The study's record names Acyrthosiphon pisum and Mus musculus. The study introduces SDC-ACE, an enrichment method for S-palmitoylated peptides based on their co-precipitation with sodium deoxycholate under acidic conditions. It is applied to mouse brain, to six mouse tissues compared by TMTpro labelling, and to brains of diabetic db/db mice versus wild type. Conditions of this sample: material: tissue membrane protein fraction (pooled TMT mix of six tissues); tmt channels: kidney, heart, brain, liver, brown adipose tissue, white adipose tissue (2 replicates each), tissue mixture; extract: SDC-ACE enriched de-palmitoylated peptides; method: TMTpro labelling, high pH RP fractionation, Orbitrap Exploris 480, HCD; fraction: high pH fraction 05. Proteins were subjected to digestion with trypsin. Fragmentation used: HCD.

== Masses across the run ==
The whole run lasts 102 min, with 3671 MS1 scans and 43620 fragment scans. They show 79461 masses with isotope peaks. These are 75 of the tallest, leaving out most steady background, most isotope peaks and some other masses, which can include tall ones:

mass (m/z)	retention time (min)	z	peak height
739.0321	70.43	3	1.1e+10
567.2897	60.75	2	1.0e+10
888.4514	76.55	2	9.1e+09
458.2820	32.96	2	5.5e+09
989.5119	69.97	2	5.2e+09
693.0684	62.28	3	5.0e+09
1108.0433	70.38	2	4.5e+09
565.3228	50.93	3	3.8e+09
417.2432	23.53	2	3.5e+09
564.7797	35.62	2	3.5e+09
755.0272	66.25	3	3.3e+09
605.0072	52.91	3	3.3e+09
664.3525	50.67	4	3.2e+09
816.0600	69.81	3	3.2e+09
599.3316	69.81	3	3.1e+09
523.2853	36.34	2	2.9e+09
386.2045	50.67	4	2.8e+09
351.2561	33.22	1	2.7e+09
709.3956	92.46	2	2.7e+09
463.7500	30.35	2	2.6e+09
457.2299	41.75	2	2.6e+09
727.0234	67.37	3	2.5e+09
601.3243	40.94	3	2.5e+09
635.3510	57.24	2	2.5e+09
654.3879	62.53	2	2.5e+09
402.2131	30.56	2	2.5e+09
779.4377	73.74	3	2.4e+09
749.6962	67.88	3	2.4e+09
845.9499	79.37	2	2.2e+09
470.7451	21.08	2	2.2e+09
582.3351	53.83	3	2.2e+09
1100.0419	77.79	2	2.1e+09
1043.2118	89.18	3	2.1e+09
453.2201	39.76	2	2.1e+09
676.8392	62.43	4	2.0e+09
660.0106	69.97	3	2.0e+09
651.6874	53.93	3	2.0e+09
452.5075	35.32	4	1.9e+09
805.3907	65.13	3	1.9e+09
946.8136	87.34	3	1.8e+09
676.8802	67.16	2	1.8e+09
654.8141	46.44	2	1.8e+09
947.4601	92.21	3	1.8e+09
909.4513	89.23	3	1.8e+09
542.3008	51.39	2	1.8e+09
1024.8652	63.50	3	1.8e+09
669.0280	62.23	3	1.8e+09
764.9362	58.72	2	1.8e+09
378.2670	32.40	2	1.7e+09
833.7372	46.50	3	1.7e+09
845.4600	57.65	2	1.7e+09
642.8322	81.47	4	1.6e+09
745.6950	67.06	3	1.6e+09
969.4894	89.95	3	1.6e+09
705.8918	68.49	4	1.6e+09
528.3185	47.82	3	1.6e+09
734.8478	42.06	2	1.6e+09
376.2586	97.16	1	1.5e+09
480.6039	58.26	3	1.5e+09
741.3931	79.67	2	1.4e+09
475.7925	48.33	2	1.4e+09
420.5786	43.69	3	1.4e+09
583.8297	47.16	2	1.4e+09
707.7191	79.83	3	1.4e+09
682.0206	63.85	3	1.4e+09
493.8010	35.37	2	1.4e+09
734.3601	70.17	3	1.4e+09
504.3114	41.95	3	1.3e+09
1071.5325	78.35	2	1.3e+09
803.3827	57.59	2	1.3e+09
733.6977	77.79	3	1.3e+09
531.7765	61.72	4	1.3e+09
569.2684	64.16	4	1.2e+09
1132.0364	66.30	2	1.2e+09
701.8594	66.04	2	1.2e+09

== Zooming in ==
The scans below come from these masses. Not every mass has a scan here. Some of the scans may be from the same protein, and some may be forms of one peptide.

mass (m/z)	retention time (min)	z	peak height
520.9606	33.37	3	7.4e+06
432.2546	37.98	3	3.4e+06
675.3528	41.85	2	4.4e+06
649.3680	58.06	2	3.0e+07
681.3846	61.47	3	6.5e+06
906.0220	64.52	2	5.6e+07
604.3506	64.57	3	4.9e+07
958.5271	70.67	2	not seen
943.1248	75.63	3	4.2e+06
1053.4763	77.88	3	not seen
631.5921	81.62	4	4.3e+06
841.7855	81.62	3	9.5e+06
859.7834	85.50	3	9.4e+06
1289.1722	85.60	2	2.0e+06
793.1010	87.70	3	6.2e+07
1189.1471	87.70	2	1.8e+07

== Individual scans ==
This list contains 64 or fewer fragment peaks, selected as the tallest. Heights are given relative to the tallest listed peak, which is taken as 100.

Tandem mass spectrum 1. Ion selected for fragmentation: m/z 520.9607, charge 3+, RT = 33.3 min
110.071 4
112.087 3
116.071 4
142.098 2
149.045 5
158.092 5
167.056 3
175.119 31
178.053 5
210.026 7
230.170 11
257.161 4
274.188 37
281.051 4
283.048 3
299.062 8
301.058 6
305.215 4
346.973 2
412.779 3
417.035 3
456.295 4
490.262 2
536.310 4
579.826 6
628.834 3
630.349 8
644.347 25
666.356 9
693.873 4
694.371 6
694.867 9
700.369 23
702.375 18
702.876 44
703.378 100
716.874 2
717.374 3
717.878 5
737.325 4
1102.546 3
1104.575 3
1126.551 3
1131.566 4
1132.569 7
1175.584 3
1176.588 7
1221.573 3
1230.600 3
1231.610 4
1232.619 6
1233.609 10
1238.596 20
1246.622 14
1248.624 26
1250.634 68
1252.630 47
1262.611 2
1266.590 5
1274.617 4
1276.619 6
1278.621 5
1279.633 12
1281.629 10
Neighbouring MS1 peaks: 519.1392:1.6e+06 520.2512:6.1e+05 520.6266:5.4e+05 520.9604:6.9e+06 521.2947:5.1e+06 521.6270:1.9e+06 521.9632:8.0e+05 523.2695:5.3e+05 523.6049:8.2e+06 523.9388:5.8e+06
Best hit: [TMTpro]-SK[TMTpro]SC[Carbamidomethyl]SEVR
Chance of being right: 99%
Assigned peaks: imm R-NH3 (112.087), y1-NH3 (158.092), y1 (175.119), y2-NH3 (257.161), y2 (274.188), cleaved tag (305.215), b2^2+ (412.779), b3^2+ (456.295), y4 (490.262), b4^2+ (536.310), b5^2+ (579.826), b6^2+ (644.347), y6 (737.325)

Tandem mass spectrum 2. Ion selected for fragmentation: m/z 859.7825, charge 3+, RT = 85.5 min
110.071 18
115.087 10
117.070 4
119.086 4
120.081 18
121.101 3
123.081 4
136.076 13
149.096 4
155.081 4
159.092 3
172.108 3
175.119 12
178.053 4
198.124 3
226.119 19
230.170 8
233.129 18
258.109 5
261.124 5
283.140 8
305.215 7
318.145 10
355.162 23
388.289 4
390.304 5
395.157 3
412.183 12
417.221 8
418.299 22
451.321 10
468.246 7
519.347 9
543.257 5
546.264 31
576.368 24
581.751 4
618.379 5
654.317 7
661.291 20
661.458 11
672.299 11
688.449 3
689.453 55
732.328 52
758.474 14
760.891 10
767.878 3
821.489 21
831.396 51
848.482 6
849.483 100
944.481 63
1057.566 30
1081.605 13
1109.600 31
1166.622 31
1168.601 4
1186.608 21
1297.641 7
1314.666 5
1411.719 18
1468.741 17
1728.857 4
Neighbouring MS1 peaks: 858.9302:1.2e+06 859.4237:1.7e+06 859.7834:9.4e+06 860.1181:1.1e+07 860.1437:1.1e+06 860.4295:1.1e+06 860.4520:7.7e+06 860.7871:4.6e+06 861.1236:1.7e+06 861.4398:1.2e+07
Best hit: [TMTpro]-ITGLC[Carbamidomethyl]PYGPQEILVADEQNR
Chance of being right: 99%
Assigned peaks: imm Y (136.076), GP internal (155.081), y1 (175.119), PQ-CO internal (198.124), PQ internal (226.119), PY-CO internal (233.129), QE internal (258.109), PY internal (261.124), GPQ internal (283.140), cleaved tag (305.215), PYG internal (318.145), PQE internal (355.162), a1 (390.304), GPQE internal (412.183), y3 (417.221), b1 (418.299), PQEI internal (468.246), b2 (519.347), PYGPQ internal (543.257), y4 (546.264), b3 (576.368), y5 (661.291), a4 (661.458), PYGPQE internal (672.299), b4 (689.453), y6 (732.328), a5 (821.489), y7 (831.396), b5 (849.483), y8 (944.481), y9 (1057.566), a7 (1081.605), b7 (1109.600), b8 (1166.622), y10-H2O (1168.601), y10 (1186.608), y11-NH3 (1297.641), y11 (1314.666), y12 (1411.719), y13 (1468.741), y15 (1728.857)

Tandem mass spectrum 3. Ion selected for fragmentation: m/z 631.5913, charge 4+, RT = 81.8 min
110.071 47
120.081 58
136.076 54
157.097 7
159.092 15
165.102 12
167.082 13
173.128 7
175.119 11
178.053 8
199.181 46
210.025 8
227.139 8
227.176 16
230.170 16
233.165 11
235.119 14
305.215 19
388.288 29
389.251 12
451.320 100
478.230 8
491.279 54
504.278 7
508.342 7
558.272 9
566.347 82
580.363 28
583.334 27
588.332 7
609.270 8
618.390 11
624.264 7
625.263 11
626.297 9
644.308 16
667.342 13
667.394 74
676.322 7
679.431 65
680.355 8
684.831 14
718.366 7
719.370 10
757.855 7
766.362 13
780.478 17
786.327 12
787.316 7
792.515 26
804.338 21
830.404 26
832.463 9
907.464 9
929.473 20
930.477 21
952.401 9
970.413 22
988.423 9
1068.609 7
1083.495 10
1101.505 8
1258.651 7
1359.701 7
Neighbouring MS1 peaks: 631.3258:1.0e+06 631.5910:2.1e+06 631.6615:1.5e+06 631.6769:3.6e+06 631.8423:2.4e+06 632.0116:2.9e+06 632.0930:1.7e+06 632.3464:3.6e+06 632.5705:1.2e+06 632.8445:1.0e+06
Best hit: GQK[TMTpro]C[Carbamidomethyl]EFQDAYVLLSEK[TMTpro]
Chance of being right: 99%
Assigned peaks: imm F (120.081), imm Y (136.076), cleaved tag (305.215), y1 (451.320), y2 (580.363), b3 (618.390), y3 (667.394), b9-NH3^2+ (676.322), b9^2+ (684.831), b10-NH3^2+ (757.855), b10^2+ (766.362), y4 (780.478), b5 (907.464)

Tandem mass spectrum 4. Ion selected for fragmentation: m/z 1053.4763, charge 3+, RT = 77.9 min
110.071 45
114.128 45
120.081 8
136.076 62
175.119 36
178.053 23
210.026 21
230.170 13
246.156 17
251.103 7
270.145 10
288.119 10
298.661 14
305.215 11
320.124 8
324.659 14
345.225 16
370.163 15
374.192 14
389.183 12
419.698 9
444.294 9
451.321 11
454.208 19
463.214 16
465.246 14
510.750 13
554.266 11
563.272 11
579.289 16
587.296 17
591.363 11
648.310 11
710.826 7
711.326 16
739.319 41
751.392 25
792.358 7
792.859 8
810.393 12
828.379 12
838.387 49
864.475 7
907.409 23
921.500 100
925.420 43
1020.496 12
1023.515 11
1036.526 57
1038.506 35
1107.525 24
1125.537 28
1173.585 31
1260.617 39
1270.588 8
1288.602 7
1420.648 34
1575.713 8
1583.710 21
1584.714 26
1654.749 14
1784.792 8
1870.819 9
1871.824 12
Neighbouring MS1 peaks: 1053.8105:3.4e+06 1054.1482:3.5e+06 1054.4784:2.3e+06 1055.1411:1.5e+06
Best hit: [TMTpro]-C[Carbamidomethyl]NC[Carbamidomethyl]VSLSYSEAYC[Carbamidomethyl]SHDGLC[Carbamidomethyl]FVVAR
Chance of being right: 99%
Assigned peaks: imm H (110.071), imm F (120.081), imm Y (136.076), y1 (175.119), y2 (246.156), SY internal (251.103), SEA internal (288.119), cleaved tag (305.215), y3 (345.225), y4 (444.294), b1 (465.246), b2 (579.289), y10^2+ (587.296), y5 (591.363), y12^2+ (710.826), a3 (711.326), b3 (739.319), y6 (751.392), y13^2+ (792.358), y13^2+ isotope (792.859), a4 (810.393), b4 (838.387), y7 (864.475), b5-H2O (907.409), y8 (921.500), b5 (925.420), b6-H2O (1020.496), y9 (1036.526), b6 (1038.506), b7-H2O (1107.525), b7 (1125.537), y10 (1173.585), y11 (1260.617), b8-H2O (1270.588), b8 (1288.602), y12 (1420.648), b11 (1575.713), y13 (1583.710), y13 isotope (1584.714), y14 (1654.749), y16 (1870.819), y16 isotope (1871.824)

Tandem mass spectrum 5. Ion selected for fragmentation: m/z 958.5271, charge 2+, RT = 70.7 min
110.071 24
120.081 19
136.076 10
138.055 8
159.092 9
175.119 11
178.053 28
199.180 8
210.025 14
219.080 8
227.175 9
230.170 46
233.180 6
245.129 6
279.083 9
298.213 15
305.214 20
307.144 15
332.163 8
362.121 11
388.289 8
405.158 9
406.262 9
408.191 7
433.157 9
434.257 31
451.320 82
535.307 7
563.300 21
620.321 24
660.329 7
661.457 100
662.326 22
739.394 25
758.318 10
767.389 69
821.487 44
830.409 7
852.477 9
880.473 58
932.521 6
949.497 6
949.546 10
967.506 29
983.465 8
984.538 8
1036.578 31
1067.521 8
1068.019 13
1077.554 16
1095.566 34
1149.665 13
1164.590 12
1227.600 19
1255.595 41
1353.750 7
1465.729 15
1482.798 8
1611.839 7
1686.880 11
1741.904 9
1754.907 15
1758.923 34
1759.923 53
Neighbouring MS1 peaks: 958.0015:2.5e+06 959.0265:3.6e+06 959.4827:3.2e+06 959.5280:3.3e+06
Best hit: [TMTpro]-EEGFLSQC[Carbamidomethyl]PIK[TMTpro]
Chance of being right: 99%
Assigned peaks: imm F (120.081), cleaved tag (305.214), a1 (406.262), b1 (434.257), y1 (451.320), a2 (535.307), b2 (563.300), b3 (620.321), y3 (661.457), a4 (739.394), b4 (767.389), y4 (821.487), a5 (852.477), b5 (880.473), y5-NH3 (932.521), b6-H2O (949.497), y5 (949.546), b6 (967.506), y6 (1036.578), b7-H2O (1077.554), b7 (1095.566), y7 (1149.665), a8 (1227.600), b8 (1255.595), y9 (1353.750), b10 (1465.729), y10 (1482.798)

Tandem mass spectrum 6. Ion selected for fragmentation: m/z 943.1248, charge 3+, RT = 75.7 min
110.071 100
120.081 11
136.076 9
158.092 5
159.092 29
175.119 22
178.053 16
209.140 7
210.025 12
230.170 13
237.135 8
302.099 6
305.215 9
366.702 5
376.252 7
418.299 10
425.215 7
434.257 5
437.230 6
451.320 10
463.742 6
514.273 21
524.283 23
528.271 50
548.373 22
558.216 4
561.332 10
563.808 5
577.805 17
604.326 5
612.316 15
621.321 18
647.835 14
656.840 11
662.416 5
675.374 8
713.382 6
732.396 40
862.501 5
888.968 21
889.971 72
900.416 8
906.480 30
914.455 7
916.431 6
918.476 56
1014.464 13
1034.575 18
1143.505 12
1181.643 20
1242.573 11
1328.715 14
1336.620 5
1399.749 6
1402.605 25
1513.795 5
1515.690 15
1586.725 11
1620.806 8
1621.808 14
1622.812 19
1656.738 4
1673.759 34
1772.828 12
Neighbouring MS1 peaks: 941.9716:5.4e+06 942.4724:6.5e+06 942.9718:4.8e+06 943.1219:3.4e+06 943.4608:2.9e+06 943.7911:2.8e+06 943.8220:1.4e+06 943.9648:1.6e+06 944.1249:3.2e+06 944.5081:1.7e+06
Best hit: [TMTpro]-AGQNGWHVSAIC[Carbamidomethyl]VENFNDVSYR
Chance of being right: 99%
Assigned peaks: imm H (110.071), imm F (120.081), imm Y (136.076), y1-NH3 (158.092), imm W (159.092), y1 (175.119), HV-CO internal (209.140), HV internal (237.135), cleaved tag (305.215), b1 (376.252), y3 (425.215), y4 (524.283), b7^2+ (528.271), b3 (561.332), b8^2+ (577.805), b9-H2O^2+ (612.316), b9^2+ (621.321), b10-H2O^2+ (647.835), b10^2+ (656.840), b4 (675.374), b11^2+ (713.382), b5 (732.396), y7 (900.416), b6 (918.476), y8 (1014.464), y9 (1143.505), y10 (1242.573), y11 (1402.605), y12 (1515.690), y13 (1586.725), y14-NH3 (1656.738), y14 (1673.759), y15 (1772.828)

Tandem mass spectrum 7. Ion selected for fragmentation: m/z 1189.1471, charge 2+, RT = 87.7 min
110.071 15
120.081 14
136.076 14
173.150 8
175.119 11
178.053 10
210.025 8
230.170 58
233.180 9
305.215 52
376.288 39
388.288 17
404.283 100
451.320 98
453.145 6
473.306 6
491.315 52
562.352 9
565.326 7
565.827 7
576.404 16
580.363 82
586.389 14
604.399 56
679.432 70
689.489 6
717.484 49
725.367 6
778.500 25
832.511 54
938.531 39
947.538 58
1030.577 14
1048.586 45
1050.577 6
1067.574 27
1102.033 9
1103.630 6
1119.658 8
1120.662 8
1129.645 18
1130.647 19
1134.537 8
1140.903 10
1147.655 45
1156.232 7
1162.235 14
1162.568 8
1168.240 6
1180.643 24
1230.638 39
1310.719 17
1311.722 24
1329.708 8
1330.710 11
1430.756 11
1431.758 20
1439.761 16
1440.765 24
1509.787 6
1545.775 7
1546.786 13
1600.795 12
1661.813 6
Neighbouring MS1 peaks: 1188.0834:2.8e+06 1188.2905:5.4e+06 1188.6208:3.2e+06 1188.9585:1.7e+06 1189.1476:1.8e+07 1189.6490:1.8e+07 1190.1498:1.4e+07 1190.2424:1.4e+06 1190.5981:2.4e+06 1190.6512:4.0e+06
Best hit: [TMTpro]-VSLLDDTVYEC[Carbamidomethyl]VVEK[TMTpro]
Chance of being right: 99%
Assigned peaks: imm Y (136.076), cleaved tag (305.215), a1 (376.288), b1 (404.283), y1 (451.320), YEC[Carbamidomethyl] internal (453.145), b2-H2O (473.306), b2 (491.315), y2-H2O (562.352), a3 (576.404), y2 (580.363), b3-H2O (586.389), b3 (604.399), y3 (679.432), a4 (689.489), b4 (717.484), y4 (778.500), b5 (832.511), y5 (938.531), b6 (947.538), b7-H2O (1030.577), b7 (1048.586), y6 (1067.574), a8 (1119.658), a8 isotope (1120.662), b8-H2O (1129.645), b8-H2O isotope (1130.647), b8 (1147.655), precursor-NH3^2+ (1180.643), y7 (1230.638), b9 (1310.719), b9 isotope (1311.722), y8 (1329.708), y8 isotope (1330.710), y9 (1430.756), b10 (1439.761), b10 isotope (1440.765), y10 (1545.775), y10 isotope (1546.786)

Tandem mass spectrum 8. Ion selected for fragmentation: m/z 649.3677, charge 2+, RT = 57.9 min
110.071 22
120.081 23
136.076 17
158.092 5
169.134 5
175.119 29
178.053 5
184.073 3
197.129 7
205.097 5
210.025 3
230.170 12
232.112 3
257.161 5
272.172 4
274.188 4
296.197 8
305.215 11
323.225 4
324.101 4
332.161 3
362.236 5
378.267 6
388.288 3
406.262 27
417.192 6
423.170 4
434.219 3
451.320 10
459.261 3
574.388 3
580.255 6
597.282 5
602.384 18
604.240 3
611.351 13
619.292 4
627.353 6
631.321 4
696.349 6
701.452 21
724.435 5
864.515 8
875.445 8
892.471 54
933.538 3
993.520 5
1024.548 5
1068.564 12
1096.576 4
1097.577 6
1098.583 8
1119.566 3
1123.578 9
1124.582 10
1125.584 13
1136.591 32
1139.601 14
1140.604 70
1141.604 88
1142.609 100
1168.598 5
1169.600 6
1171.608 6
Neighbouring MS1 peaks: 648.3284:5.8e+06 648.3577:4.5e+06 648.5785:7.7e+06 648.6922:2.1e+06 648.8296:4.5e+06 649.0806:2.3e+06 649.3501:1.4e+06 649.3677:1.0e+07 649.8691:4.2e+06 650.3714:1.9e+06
Best hit: [TMTpro]-TPVVYC[Carbamidomethyl]VR
Chance of being right: 99%
Assigned peaks: imm Y (136.076), y1-NH3 (158.092), y1 (175.119), y2-NH3 (257.161), y2 (274.188), PVV internal (296.197), cleaved tag (305.215), a1 (378.267), b1 (406.262), y3-NH3 (417.192), VYC[Carbamidomethyl] internal (423.170), y3 (434.219), PVVY internal (459.261), a3 (574.388), y4-NH3 (580.255), y4 (597.282), b3 (602.384), PVVYC[Carbamidomethyl] internal (619.292), y5 (696.349), b4 (701.452), b5 (864.515), y7-NH3 (875.445), y7 (892.471), b6 (1024.548)

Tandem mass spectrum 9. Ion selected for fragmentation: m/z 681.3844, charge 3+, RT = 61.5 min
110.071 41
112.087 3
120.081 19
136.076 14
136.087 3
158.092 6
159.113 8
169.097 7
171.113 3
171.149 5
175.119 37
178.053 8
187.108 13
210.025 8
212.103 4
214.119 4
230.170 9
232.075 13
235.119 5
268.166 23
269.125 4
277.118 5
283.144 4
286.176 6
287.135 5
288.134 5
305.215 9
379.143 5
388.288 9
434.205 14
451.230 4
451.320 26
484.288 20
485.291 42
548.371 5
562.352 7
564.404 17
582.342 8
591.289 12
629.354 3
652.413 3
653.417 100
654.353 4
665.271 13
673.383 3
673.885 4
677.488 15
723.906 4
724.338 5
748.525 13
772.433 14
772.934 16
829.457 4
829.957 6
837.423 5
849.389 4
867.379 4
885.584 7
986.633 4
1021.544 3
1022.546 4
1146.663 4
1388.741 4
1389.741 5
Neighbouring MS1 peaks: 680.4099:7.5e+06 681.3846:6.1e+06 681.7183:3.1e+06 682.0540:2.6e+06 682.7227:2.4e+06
Best hit: VSVVNPTAQC[Carbamidomethyl]THALLK[TMTpro]
Chance of being right: 99%
Assigned peaks: imm H (110.071), a2 (159.113), b2-H2O (169.097), b2 (187.108), b3-H2O (268.166), b3 (286.176), cleaved tag (305.215), y1 (451.320), y2 (564.404), y8-NH3^2+ (629.354), y9^2+ (673.383), y9^2+ isotope (673.885), y3 (677.488), y10^2+ (723.906), y4 (748.525), y11^2+ (772.433), y11^2+ isotope (772.934), y12^2+ (829.457), y12^2+ isotope (829.957), y5 (885.584), y6 (986.633), y7 (1146.663)

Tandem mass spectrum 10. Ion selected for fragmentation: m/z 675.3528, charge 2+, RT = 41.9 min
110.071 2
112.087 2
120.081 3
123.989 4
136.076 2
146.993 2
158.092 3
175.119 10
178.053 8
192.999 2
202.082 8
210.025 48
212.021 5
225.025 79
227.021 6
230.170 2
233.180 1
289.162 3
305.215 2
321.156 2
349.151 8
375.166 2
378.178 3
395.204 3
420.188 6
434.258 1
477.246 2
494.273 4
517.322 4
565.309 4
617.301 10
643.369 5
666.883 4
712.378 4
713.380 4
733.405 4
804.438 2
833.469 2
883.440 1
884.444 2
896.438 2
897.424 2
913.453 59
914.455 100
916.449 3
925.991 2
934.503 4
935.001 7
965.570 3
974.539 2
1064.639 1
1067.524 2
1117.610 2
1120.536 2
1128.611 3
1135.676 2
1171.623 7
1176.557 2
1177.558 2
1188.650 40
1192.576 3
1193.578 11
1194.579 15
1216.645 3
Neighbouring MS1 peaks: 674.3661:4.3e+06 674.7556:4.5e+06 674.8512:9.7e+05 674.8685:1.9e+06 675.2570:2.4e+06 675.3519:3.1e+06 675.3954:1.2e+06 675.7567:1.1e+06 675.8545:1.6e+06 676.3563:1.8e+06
Best hit: [TMTpro]-EAIDAAGEGGR
Chance of being right: 90%
Assigned peaks: imm R-NH3 (112.087), y1-NH3 (158.092), y1 (175.119), y3 (289.162), cleaved tag (305.215), b1 (434.258), y7 (617.301), b4 (733.405), b5 (804.438), y10 (916.449)

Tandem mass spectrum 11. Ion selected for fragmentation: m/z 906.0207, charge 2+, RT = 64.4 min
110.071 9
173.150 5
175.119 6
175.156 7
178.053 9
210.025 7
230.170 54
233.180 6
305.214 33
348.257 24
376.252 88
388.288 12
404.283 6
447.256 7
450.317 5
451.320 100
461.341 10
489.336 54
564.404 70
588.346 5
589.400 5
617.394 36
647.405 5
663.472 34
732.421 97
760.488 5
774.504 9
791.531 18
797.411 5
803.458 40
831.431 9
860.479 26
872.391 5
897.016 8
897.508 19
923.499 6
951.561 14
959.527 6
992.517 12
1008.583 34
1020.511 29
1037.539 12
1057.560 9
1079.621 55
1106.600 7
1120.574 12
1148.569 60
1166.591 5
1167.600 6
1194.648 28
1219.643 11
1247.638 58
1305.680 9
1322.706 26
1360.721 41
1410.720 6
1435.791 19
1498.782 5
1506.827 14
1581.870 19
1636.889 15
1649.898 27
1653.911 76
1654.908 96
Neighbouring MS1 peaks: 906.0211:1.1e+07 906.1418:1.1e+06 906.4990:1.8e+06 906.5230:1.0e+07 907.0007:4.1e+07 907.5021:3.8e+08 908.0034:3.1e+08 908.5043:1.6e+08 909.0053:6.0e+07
Best hit: [TMTpro]-AIQDAGC[Carbamidomethyl]QVLK[TMTpro]
Chance of being right: 99%
Assigned peaks: cleaved tag (305.214), a1 (348.257), b1 (376.252), y1 (451.320), a2 (461.341), b2 (489.336), y2 (564.404), a3 (589.400), b3 (617.394), y3 (663.472), b4 (732.421), y4-NH3 (774.504), y4 (791.531), b5 (803.458), b6 (860.479), precursor-H2O^2+ (897.016), precursor-NH3^2+ (897.508), y5 (951.561), a7 (992.517), y6 (1008.583), b7 (1020.511), y7 (1079.621), a8 (1120.574), b8 (1148.569), y8 (1194.648), a9 (1219.643), b9 (1247.638), y9-NH3 (1305.680), y9 (1322.706), b10 (1360.721), y10 (1435.791)

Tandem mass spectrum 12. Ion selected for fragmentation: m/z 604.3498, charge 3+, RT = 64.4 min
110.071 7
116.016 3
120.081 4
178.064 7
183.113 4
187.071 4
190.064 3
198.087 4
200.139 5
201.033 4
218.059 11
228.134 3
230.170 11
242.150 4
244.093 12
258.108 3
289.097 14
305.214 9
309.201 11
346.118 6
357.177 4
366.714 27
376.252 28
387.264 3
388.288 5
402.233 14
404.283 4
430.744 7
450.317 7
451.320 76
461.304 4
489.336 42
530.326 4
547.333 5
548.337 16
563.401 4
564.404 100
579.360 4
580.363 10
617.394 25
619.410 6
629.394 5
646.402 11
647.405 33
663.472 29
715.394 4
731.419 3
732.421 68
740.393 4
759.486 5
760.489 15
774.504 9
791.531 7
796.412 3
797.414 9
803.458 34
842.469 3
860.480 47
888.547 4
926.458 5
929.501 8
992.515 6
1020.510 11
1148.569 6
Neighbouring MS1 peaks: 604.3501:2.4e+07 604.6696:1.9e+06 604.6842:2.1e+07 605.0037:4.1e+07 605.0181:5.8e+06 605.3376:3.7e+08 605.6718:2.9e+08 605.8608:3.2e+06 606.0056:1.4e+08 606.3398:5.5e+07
The same neutral mass as scan 11, in a different charge state and at about the same time. Recurring here: that scan's b5, b6, b7, b8, y1, y2, y3 and y4.
Best hit: [TMTpro]-AIQDAGC[Carbamidomethyl]QVLK[TMTpro]
Chance of being right: 99%
Assigned peaks: DA internal (187.071), GC[Carbamidomethyl]-CO internal (190.064), QV-CO internal (200.139), GC[Carbamidomethyl] internal (218.059), QV internal (228.134), IQ internal (242.150), QD internal (244.093), C[Carbamidomethyl]Q internal (289.097), cleaved tag (305.214), GC[Carbamidomethyl]Q internal (346.118), IQD internal (357.177), b1 (376.252), y1 (451.320), b2 (489.336), y2 (564.404), b3 (617.394), y3 (663.472), b4-NH3 (715.394), b4 (732.421), y4-NH3 (774.504), y4 (791.531), b5 (803.458), b6-H2O (842.469), b6 (860.480), a7 (992.515), b7 (1020.510), b8 (1148.569)

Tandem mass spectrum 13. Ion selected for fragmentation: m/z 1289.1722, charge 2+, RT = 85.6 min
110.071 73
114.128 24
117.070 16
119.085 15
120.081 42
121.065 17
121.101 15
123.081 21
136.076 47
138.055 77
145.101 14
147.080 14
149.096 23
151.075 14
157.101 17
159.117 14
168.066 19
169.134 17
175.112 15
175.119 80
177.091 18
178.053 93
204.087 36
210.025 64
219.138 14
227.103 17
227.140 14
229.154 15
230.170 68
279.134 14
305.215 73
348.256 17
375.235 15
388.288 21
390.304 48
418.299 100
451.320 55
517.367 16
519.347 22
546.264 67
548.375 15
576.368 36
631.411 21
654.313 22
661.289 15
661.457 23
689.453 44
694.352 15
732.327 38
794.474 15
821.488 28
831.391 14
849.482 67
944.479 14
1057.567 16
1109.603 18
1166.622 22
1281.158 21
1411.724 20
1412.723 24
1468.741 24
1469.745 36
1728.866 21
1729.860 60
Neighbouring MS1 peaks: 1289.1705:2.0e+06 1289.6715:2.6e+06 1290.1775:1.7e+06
The same neutral mass as scan 2, in a different charge state and at about the same time. Shared peaks include that scan's y5, y6, y7, y8, y9, y12, y13 and y15.
Best hit: [TMTpro]-ITGLC[Carbamidomethyl]PYGPQEILVADEQNR
Chance of being right: 99%
Assigned peaks: imm Y (136.076), y1 (175.119), cleaved tag (305.215), a1 (390.304), b1 (418.299), b2 (519.347), y4 (546.264), a3 (548.375), b3 (576.368), y5 (661.289), a4 (661.457), b4 (689.453), y6 (732.327), a5 (821.488), y7 (831.391), b5 (849.482), y8 (944.479), y9 (1057.567), b7 (1109.603), b8 (1166.622), y12 (1411.724), y12 isotope (1412.723), y13 (1468.741), y13 isotope (1469.745), y15 (1728.866)

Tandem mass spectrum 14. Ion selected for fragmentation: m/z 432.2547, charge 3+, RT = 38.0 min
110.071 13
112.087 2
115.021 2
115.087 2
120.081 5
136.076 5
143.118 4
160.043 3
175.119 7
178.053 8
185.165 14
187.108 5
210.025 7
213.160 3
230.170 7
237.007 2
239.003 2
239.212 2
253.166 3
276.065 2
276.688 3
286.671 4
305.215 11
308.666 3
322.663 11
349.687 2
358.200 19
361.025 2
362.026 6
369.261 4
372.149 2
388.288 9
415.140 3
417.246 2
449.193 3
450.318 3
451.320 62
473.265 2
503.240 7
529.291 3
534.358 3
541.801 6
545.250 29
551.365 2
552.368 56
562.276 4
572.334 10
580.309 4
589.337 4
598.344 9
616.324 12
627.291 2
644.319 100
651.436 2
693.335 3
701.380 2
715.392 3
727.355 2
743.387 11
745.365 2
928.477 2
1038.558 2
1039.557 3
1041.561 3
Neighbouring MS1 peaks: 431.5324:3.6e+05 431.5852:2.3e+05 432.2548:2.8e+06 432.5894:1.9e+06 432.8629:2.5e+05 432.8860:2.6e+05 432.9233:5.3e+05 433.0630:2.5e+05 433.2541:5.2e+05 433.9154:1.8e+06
Best hit: VLRC[Carbamidomethyl]DVTK[TMTpro]
Chance of being right: 99%
Assigned peaks: imm R-NH3 (112.087), a2 (185.165), b2 (213.160), C[Carbamidomethyl]D internal (276.065), y2^2+ (276.688), cleaved tag (305.215), b5^2+ (322.663), b3 (369.261), y1 (451.320), b4 (529.291), y2-H2O (534.358), y6^2+ (541.801), LRC[Carbamidomethyl]D internal (545.250), y2 (552.368), y7-H2O^2+ (589.337), y7^2+ (598.344), a5 (616.324), b5-NH3 (627.291), b5 (644.319), y3 (651.436), a6 (715.392), b6 (743.387)

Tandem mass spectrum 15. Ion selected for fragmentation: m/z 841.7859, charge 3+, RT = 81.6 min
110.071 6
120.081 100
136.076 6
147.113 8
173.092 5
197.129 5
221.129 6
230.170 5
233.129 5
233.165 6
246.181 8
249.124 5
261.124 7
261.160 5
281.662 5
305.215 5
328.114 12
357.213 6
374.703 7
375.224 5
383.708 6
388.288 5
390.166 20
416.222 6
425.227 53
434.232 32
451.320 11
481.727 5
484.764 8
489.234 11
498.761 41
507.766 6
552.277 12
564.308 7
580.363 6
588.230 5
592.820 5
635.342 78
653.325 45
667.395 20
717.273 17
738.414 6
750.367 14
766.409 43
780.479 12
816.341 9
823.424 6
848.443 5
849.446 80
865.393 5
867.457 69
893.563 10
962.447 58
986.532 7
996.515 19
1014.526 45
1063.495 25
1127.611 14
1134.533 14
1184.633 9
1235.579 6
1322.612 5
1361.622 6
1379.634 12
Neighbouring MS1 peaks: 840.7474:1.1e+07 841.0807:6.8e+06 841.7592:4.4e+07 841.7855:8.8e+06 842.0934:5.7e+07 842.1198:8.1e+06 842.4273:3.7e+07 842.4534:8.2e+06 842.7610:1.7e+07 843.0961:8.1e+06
The same neutral mass as scan 3, in a different charge state and at about the same time. The peaks in common include scan 3's y1, y2, y3 and y4.
Best hit: GQK[TMTpro]C[Carbamidomethyl]EFQDAYVLLSEK[TMTpro]
Chance of being right: 70%
Assigned peaks: imm F (120.081), imm Y (136.076), cleaved tag (305.215), y1 (451.320), y2 (580.363), y3 (667.395), y4 (780.479), y5 (893.563)

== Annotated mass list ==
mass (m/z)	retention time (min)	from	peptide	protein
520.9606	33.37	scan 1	[TMTpro]-SK[TMTpro]SC[Carbamidomethyl]SEVR	Gpc4
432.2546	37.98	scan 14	VLRC[Carbamidomethyl]DVTK[TMTpro]	Inmt
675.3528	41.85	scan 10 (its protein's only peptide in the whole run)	[TMTpro]-EAIDAAGEGGR	Eef1akmt1 (rests on one peptide)
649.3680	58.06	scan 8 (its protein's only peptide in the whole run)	[TMTpro]-TPVVYC[Carbamidomethyl]VR	Ints15 (rests on one peptide)
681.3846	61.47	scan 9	VSVVNPTAQC[Carbamidomethyl]THALLK[TMTpro]	Gpc4
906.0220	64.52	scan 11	[TMTpro]-AIQDAGC[Carbamidomethyl]QVLK[TMTpro]	Inmt
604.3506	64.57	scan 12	[TMTpro]-AIQDAGC[Carbamidomethyl]QVLK[TMTpro]	Inmt
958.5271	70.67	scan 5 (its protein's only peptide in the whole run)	[TMTpro]-EEGFLSQC[Carbamidomethyl]PIK[TMTpro]	Enpp1 (rests on one peptide)
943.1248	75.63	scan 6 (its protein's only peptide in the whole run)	[TMTpro]-AGQNGWHVSAIC[Carbamidomethyl]VENFNDVSYR	Gria4 (rests on one peptide)
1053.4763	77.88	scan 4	[TMTpro]-C[Carbamidomethyl]NC[Carbamidomethyl]VSLSYSEAYC[Carbamidomethyl]SHDGLC[Carbamidomethyl]FVVAR	Inmt
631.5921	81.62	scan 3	GQK[TMTpro]C[Carbamidomethyl]EFQDAYVLLSEK[TMTpro]	Hspd1
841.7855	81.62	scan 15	GQK[TMTpro]C[Carbamidomethyl]EFQDAYVLLSEK[TMTpro] (uncertain)	Hspd1, if the peptide is right
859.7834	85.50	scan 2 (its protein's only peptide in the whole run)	[TMTpro]-ITGLC[Carbamidomethyl]PYGPQEILVADEQNR	Trim56 (rests on one peptide)
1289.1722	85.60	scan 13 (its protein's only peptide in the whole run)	[TMTpro]-ITGLC[Carbamidomethyl]PYGPQEILVADEQNR	Trim56 (rests on one peptide)
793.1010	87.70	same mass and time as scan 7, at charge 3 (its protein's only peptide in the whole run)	[TMTpro]-VSLLDDTVYEC[Carbamidomethyl]VVEK[TMTpro]	Epb41 (rests on one peptide)
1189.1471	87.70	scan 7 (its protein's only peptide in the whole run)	[TMTpro]-VSLLDDTVYEC[Carbamidomethyl]VVEK[TMTpro]	Epb41 (rests on one peptide)

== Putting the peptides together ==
- Scans 1 and 9: 2 peptides of Glypican-4 (Gpc4, P51655). These scans cover residues 27-34 and 235-250 of its 557 residues.
- Scans 4, 11, 12 and 14: 3 peptides of Indolethylamine N-methyltransferase (Inmt, P40936). These scans cover residues 139-146 and 225-259 of its 264 residues.